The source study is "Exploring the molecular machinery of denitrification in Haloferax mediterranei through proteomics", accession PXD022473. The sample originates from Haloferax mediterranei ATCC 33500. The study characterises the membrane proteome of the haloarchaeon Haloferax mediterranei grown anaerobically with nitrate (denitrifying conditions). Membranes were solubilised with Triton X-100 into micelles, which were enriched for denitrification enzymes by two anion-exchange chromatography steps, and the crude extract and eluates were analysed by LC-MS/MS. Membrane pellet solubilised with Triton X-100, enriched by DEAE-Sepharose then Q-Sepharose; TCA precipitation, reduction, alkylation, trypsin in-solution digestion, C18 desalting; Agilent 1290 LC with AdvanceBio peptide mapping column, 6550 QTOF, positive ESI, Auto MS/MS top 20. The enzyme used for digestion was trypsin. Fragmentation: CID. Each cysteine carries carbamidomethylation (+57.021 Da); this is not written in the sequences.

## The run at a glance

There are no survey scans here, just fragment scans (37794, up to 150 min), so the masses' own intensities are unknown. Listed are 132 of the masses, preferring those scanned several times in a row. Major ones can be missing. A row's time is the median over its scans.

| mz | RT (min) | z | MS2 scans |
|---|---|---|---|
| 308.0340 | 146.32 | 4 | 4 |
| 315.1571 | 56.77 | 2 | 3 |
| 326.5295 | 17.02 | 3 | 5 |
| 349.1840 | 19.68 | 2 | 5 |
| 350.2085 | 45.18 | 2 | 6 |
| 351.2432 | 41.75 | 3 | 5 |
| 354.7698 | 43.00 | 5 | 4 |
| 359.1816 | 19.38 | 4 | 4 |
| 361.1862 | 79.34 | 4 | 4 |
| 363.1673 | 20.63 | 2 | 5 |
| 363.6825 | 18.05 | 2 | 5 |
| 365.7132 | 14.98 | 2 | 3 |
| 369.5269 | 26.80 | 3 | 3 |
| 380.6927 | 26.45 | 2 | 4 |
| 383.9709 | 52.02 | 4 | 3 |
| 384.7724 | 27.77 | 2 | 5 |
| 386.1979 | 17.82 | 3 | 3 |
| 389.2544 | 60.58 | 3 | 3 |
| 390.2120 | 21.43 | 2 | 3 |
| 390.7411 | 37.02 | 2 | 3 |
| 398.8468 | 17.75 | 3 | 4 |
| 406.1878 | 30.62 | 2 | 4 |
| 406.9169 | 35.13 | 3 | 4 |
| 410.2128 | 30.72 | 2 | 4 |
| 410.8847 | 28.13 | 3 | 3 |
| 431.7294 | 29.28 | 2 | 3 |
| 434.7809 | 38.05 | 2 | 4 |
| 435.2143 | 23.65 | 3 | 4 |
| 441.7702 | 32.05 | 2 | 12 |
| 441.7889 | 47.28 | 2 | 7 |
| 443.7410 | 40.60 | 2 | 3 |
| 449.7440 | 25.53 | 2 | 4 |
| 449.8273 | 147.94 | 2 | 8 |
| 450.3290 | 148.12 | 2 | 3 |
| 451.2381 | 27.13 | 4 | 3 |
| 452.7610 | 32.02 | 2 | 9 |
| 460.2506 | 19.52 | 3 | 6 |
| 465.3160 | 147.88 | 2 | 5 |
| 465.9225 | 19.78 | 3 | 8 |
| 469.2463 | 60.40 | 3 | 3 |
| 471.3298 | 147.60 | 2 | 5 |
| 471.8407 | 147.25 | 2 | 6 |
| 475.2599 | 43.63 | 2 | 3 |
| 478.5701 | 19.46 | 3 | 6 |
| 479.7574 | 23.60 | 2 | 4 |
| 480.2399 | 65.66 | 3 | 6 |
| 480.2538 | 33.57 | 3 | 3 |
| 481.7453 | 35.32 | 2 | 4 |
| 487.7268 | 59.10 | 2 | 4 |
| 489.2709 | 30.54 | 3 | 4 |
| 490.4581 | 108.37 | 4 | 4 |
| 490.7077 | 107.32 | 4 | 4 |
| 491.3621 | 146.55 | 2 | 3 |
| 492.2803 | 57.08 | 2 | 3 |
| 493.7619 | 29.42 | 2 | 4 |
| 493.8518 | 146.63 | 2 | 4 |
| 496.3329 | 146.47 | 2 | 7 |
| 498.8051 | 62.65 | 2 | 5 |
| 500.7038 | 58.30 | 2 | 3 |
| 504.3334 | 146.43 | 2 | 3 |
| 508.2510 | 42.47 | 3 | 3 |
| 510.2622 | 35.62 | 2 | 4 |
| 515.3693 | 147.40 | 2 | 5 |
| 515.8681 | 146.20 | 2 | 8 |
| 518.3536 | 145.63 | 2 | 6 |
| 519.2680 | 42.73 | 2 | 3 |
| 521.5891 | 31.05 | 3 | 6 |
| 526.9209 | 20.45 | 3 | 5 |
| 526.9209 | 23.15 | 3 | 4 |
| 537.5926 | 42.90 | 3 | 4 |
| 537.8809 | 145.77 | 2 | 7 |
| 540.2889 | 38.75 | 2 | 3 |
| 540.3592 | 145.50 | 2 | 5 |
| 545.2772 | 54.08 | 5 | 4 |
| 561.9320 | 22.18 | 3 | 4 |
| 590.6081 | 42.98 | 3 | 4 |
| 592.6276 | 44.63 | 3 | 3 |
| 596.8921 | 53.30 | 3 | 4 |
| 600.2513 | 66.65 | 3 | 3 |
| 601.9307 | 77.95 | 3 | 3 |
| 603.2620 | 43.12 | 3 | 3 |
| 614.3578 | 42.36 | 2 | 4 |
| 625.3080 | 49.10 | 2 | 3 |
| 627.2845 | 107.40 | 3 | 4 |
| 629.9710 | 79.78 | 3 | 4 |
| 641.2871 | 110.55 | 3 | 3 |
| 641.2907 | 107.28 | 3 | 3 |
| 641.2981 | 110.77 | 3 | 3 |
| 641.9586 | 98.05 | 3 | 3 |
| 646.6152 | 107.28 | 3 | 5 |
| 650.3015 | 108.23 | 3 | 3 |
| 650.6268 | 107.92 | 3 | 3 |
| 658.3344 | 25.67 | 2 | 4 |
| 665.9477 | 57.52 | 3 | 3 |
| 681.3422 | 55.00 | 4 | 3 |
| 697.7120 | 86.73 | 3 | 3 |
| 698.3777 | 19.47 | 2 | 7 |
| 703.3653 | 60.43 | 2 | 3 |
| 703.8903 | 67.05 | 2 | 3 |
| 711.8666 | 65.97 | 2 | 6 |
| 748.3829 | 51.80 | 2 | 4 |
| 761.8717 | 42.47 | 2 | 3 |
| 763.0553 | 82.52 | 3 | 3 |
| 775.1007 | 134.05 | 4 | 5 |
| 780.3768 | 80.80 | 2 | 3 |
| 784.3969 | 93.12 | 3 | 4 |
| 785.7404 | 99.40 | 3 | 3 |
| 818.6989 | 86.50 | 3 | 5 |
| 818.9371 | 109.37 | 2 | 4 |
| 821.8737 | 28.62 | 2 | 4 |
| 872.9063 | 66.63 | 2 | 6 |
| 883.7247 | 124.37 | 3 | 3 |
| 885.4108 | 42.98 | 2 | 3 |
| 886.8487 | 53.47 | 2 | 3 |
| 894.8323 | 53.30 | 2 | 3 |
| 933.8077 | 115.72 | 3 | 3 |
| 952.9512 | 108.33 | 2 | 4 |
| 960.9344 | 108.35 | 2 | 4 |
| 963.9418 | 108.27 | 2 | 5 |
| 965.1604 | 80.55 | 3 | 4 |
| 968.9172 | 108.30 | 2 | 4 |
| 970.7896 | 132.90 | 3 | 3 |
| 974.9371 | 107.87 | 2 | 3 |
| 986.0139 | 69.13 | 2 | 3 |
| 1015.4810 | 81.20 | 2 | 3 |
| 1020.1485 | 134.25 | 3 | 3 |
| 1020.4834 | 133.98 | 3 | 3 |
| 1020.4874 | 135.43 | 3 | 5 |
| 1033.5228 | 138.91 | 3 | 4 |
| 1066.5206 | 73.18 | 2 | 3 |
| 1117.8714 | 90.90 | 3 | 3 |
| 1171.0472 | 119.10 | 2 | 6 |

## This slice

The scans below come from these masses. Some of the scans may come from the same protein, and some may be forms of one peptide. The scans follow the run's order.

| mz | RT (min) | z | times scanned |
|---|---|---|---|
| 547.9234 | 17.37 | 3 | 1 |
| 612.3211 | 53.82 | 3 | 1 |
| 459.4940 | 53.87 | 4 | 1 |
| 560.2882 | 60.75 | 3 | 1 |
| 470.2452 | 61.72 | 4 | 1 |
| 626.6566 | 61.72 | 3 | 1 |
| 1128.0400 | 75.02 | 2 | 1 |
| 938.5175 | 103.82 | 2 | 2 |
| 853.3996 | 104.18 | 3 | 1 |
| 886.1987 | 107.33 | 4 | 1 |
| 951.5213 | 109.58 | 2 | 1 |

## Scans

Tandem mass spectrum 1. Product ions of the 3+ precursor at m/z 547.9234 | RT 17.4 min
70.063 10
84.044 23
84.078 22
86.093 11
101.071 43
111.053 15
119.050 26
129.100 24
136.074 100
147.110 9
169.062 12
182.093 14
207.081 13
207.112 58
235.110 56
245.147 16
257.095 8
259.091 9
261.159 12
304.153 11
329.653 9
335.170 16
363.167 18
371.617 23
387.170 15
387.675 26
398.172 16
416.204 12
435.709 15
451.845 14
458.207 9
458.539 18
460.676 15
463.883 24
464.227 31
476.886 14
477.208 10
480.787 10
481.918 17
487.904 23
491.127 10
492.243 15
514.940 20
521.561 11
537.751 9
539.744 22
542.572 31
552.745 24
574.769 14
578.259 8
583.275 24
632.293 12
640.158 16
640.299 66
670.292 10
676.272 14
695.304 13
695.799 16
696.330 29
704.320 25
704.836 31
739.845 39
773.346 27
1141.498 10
Peak assignments:
70.063  imm P
84.044  imm E-18
101.071  imm Q
136.074  imm Y
207.112  a2
235.110  b2
335.170  a3
363.167  b3
387.170  y7(2+)
477.208  b4
539.744  b9-17(2+)
574.769  y10-17(2+)
578.259  b5
583.275  y10(2+)
640.299  y11(2+)
704.320  y12(2+)
739.845  y13(2+)
773.346  y7
Best hit: YAQNTYKPEGGEER
Estimated confidence: 90%
Protein: Dipeptide/oligopeptide/nickel ABC transporter periplasmic substrate-binding protein (C439_05115, M0J317)

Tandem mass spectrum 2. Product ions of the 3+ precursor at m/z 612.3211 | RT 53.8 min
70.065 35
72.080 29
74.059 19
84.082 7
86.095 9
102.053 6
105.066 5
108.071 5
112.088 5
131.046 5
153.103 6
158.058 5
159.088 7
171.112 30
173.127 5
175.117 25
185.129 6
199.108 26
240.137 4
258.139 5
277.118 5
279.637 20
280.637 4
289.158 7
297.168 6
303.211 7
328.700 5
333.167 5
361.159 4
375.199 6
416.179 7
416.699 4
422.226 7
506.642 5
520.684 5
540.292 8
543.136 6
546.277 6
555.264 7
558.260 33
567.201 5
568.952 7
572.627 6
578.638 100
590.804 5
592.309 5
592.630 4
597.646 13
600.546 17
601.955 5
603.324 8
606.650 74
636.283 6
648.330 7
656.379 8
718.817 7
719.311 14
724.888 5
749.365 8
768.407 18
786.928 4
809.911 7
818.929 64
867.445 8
Peak assignments:
70.065  imm P
74.059  a1
84.082  imm K-17
86.095  imm L/I
112.088  imm R-17
171.112  a2
175.117  y1
199.108  b2
303.211  y2
375.199  y6(2+)
578.638  y14(3+)
606.650  parent-17(3+)
648.330  y5
656.379  b6
724.888  y11(2+)
749.365  y6
768.407  y12(2+)
809.911  y13-18(2+)
818.929  y13(2+)
867.445  y14(2+)
Best hit: TPTSIRPFWTSEEKR
Estimated confidence: 99%
Protein: Dipeptide/oligopeptide/nickel ABC transporter periplasmic substrate-binding protein (C439_05115, M0J317)

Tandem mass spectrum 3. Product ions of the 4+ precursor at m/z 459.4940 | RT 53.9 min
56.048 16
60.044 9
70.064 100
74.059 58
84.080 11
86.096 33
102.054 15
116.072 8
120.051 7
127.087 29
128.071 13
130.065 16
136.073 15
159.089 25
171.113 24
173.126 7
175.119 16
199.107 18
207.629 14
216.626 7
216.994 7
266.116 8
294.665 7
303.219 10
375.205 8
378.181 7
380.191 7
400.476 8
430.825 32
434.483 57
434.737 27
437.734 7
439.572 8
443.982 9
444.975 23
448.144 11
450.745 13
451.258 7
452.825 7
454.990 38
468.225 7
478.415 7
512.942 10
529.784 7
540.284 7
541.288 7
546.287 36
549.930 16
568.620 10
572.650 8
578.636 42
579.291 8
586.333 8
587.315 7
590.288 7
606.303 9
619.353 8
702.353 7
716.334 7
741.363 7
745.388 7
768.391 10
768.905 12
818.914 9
The same neutral mass as scan 2, at another charge and at about the same time. The peaks in common include scan 2's b2, y1, y2, y12(2+), y13(2+) and y14(3+).
Peak assignments:
60.044  imm S
70.064  imm P
74.059  a1
84.080  imm K-17
86.096  imm L/I
102.054  imm E
159.089  imm W
171.113  a2
175.119  y1
199.107  b2
207.629  y3-18(2+)
303.219  y2
450.745  b8(2+)
454.990  parent-18(4+)
468.225  y7(2+)
546.287  y13(3+)
578.636  y14(3+)
590.288  y9(2+)
702.353  b12(2+)
768.391  y12(2+)
818.914  y13(2+)
Best hit: TPTSIRPFWTSEEKR
Estimated confidence: 99%
Protein: Dipeptide/oligopeptide/nickel ABC transporter periplasmic substrate-binding protein (C439_05115, M0J317)

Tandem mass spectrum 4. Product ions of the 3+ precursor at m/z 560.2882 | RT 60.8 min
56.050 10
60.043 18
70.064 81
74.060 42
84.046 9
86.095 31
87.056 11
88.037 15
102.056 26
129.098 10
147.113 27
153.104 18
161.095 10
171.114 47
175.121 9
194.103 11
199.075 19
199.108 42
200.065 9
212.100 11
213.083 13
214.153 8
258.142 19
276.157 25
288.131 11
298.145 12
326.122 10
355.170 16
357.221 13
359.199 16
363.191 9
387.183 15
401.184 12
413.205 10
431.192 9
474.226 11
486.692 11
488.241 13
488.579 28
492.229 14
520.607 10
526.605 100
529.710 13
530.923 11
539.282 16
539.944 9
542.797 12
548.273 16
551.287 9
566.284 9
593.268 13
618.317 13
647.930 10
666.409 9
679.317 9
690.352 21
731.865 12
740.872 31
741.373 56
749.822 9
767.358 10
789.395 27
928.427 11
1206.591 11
Compared with scan 2, the neutral mass is about 156.10 Da lighter. Shared peaks include scan 2's b2. Moved by the same mass, divided by the ion's charge: that scan's y2 to 147.113 (y1 here), y5 to 492.229 (y4 here), y6 to 593.268 (y5 here), y12(2+) to 690.352 (y11(2+) here), y13(2+) to 740.872 (y12(2+) here).
Peak assignments:
60.043  imm S
70.064  imm P
74.060  y1(2+)
84.046  imm E-18
86.095  imm L/I
102.056  imm E
147.113  y1
171.114  a2
199.108  b2
258.142  y2-18
276.157  y2
357.221  SIR internal
387.183  b4
474.226  y4-18
492.229  y4
526.605  y13(3+)
593.268  y5
690.352  y11(2+)
731.865  y12-18(2+)
740.872  y12(2+)
741.373  y12(2+) isotope
789.395  y13(2+)
Best hit: TPTSIRPFWTSEEK
Estimated confidence: 99%
Protein: Dipeptide/oligopeptide/nickel ABC transporter periplasmic substrate-binding protein (C439_05115, M0J317)

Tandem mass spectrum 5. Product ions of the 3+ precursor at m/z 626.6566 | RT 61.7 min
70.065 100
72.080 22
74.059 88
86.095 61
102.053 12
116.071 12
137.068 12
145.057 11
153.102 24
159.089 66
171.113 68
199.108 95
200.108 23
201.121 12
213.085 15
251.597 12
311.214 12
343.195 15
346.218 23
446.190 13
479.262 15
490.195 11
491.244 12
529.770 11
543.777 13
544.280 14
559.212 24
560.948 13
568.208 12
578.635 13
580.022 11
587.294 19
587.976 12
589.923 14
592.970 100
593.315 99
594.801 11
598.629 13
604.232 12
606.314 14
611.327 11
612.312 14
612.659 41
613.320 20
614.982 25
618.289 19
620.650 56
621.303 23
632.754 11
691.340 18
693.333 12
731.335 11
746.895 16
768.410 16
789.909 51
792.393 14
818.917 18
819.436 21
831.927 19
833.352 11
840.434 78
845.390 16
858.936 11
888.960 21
Peak assignments:
70.065  imm P
74.059  a1
86.095  imm L/I
171.113  a2
199.108  b2
346.218  y2
620.650  parent-18(3+)
691.340  y5
789.909  y12(2+)
792.393  y6
831.927  y13-17(2+)
840.434  y13(2+)
888.960  y14(2+)
Best hit: TPTSIRPFWTSEEK(carb)R
Estimated confidence: 40%
Protein: Dipeptide/oligopeptide/nickel ABC transporter periplasmic substrate-binding protein (C439_05115, M0J317), if the peptide is right

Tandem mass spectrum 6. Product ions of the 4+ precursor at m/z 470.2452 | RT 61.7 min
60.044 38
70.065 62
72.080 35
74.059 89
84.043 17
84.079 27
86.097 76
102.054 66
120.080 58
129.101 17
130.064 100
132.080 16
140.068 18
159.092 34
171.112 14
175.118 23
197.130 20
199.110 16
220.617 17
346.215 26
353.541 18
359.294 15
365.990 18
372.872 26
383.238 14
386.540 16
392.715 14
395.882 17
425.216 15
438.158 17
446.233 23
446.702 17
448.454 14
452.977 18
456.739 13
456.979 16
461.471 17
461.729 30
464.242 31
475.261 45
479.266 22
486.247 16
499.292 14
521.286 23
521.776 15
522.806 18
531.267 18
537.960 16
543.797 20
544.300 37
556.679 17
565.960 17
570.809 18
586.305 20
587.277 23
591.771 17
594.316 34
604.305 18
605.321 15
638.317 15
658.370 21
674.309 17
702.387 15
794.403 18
Against scan 3, the neutral mass is about 43.00 Da heavier. Shared peaks include that scan's b2 and y1. Shifted by that mass: that scan's y2 to 346.215.
Peak assignments:
60.044  imm S
70.065  imm P
74.059  a1
84.043  imm E-18
86.097  imm L/I
102.054  imm E
120.080  imm F
159.092  y3(3+)
171.112  a2
175.118  y1
199.110  b2
346.215  y2
475.261  y3
543.797  b9(2+)
586.305  y4-18
587.277  y4-17
594.316  b10(2+)
604.305  y4
674.309  y5-17
Best hit: TPTSIRPFWTSEEK(carb)R
Estimated confidence: 90%
Protein: Dipeptide/oligopeptide/nickel ABC transporter periplasmic substrate-binding protein (C439_05115, M0J317)

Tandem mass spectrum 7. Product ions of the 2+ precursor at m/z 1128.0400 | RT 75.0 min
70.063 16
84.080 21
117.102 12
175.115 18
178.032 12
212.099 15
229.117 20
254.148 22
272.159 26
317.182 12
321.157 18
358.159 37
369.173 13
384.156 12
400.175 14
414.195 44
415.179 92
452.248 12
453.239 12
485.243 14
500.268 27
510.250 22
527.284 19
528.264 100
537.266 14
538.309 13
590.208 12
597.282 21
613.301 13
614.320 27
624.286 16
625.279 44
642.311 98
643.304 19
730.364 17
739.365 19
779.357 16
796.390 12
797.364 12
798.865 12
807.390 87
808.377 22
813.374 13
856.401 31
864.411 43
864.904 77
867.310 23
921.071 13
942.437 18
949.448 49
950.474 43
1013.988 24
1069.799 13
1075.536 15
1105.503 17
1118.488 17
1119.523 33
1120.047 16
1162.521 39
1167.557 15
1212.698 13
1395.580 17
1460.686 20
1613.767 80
Peak assignments:
70.063  imm P
229.117  b2
358.159  b3
414.195  EGIN internal
415.179  b4
452.248  PGPSI internal
485.243  y3
500.268  a5
510.250  b5-18
528.264  b5
613.301  y4
625.279  b6-17
642.311  b6
730.364  y12(2+)
739.365  b7
779.357  b8-17
796.390  b8
798.865  y14-17(2+)
807.390  y14(2+)
864.411  y15(2+)
942.437  y7
949.448  y17(2+)
1013.988  y18(2+)
1075.536  b11-18
1105.503  y8
1119.523  parent-17(2+)
1162.521  y9
1613.767  y14
Best hit: DIEGINPGPSIGYNSQQYFR
Estimated confidence: 99%
Protein: Dipeptide/oligopeptide/nickel ABC transporter periplasmic substrate-binding protein (C439_05115, M0J317)

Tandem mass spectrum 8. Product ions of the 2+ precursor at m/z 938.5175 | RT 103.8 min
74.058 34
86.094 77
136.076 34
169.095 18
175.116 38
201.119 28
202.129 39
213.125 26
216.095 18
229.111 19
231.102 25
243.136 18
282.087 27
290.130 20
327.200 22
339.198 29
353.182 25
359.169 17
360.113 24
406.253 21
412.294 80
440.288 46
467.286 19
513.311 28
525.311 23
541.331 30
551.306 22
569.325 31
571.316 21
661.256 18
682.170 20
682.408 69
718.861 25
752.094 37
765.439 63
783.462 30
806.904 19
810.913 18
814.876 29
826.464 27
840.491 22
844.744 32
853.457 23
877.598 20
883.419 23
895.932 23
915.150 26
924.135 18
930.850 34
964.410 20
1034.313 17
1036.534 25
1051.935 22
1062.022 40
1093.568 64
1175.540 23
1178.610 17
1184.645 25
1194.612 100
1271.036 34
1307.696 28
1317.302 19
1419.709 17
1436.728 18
Peak assignments:
86.094  imm L/I
327.200  GIGV internal
359.169  PFN internal
440.288  b5
541.331  a6
551.306  b6-18
569.325  b6
682.408  b7
718.861  y13(2+)
765.439  b8-18
783.462  b8
840.491  b9
853.457  y16(2+)
1036.534  y9
1093.568  y10
1194.612  y11
1307.696  y12
1419.709  y13-17
1436.728  y13
Best hit: LGIGVELTGVPFNTMLSK
Estimated confidence: 90%
Protein: Dipeptide/oligopeptide/nickel ABC transporter periplasmic substrate-binding protein (C439_05115, M0J317)

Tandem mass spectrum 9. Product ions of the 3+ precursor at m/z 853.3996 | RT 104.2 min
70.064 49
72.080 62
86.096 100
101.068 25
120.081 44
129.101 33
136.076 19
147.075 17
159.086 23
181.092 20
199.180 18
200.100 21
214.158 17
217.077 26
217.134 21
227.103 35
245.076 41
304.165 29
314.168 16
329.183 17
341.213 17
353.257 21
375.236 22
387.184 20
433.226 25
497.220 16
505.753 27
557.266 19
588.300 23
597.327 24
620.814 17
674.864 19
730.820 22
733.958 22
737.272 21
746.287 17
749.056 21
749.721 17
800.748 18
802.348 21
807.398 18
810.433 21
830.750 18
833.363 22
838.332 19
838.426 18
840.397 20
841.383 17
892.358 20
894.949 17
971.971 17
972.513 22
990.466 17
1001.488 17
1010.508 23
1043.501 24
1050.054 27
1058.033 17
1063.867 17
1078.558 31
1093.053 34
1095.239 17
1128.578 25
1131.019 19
Peak assignments: no ion series assigned
Best hit: no peptide assigned

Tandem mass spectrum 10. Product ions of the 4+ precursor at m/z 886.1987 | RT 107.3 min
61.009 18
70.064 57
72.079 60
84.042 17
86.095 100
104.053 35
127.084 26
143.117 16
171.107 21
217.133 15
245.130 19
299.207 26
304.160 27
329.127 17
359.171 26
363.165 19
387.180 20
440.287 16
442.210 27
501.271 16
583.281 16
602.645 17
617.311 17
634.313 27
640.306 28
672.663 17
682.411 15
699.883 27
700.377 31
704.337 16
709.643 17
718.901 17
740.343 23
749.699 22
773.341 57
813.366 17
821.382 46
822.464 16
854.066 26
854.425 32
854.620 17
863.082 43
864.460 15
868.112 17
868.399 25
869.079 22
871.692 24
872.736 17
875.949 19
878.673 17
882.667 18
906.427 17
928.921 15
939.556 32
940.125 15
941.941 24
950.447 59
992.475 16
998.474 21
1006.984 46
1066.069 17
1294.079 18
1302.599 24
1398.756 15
Peak assignments:
70.064  imm P
72.079  imm V
86.095  imm L/I
104.053  imm M
143.117  a2
217.133  PF-28 internal
245.130  PF internal
304.160  y2
359.171  PFN internal
363.165  FNT internal
387.180  y7(2+)
440.287  b5
442.210  y8-18(2+)
583.281  y10(2+)
640.306  y11(2+)
682.411  b7
704.337  y12(2+)
773.341  y7
821.382  y14(2+)
822.464  b9-18
868.399  y22(3+)
939.556  b10
941.941  y16-17(2+)
950.447  y16(2+)
998.474  y17-17(2+)
1006.984  y17(2+)
1398.756  b14
Best hit: LGIGVELTGVPFNTMLSK(carb)YAQNTYKPEGGEER
Estimated confidence: 40%
Protein: Dipeptide/oligopeptide/nickel ABC transporter periplasmic substrate-binding protein (C439_05115, M0J317), if the peptide is right

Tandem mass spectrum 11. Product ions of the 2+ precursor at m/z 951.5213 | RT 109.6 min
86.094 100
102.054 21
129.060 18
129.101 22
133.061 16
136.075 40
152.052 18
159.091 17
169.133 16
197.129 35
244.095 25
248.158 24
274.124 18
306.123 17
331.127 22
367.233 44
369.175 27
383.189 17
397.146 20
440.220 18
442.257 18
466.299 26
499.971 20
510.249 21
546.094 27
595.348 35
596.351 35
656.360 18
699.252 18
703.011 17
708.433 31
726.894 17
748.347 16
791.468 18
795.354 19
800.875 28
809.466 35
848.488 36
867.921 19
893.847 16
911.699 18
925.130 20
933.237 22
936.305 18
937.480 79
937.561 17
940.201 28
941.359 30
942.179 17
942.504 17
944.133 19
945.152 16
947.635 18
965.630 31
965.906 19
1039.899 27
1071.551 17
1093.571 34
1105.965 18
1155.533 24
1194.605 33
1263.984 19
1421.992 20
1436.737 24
Peak assignments:
86.094  imm L/I
102.054  imm E
129.101  y1-18
169.133  a2
197.129  b2
367.233  b4
466.299  b5
595.348  b6
708.433  b7
791.468  b8-18
809.466  b8
848.488  b9-18
937.480  y8
942.504  parent-18(2+)
1093.571  y10
1194.605  y11
1436.737  y13
Best hit: (+26)-LGIGVELTGVPFNTMLSK
Estimated confidence: 40%
Protein: Dipeptide/oligopeptide/nickel ABC transporter periplasmic substrate-binding protein (C439_05115, M0J317), if the peptide is right

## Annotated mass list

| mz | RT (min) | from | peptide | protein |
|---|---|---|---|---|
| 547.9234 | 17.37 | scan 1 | YAQNTYKPEGGEER | Dipeptide/oligopeptide/nickel ABC transporter periplasmic substrate-binding protein (M0J317) |
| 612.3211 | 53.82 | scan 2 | TPTSIRPFWTSEEKR | Dipeptide/oligopeptide/nickel ABC transporter periplasmic substrate-binding protein (M0J317) |
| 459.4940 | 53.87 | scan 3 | TPTSIRPFWTSEEKR | Dipeptide/oligopeptide/nickel ABC transporter periplasmic substrate-binding protein (M0J317) |
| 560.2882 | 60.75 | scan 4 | TPTSIRPFWTSEEK | Dipeptide/oligopeptide/nickel ABC transporter periplasmic substrate-binding protein (M0J317) |
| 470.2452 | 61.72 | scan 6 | TPTSIRPFWTSEEK(carb)R | Dipeptide/oligopeptide/nickel ABC transporter periplasmic substrate-binding protein (M0J317) |
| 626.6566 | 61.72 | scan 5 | TPTSIRPFWTSEEK(carb)R (only a guess) | Dipeptide/oligopeptide/nickel ABC transporter periplasmic substrate-binding protein (M0J317), if the peptide is right |
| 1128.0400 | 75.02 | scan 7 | DIEGINPGPSIGYNSQQYFR | Dipeptide/oligopeptide/nickel ABC transporter periplasmic substrate-binding protein (M0J317) |
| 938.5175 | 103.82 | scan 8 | LGIGVELTGVPFNTMLSK | Dipeptide/oligopeptide/nickel ABC transporter periplasmic substrate-binding protein (M0J317) |
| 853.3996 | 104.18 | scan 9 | unknown | - |
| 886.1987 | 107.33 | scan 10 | LGIGVELTGVPFNTMLSK(carb)YAQNTYKPEGGEER (only a guess) | Dipeptide/oligopeptide/nickel ABC transporter periplasmic substrate-binding protein (M0J317), if the peptide is right |
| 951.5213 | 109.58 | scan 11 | (+26)-LGIGVELTGVPFNTMLSK (only a guess) | Dipeptide/oligopeptide/nickel ABC transporter periplasmic substrate-binding protein (M0J317), if the peptide is right |

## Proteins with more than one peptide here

- Scans 1, 2, 3, 4, 6, 7 and 8: 5 peptides of Dipeptide/oligopeptide/nickel ABC transporter periplasmic substrate-binding protein (C439_05115, M0J317). These scans cover residues 79-110, 141-155 and 219-238 of its 604 residues. Scans 5, 10 and 11 may belong here too.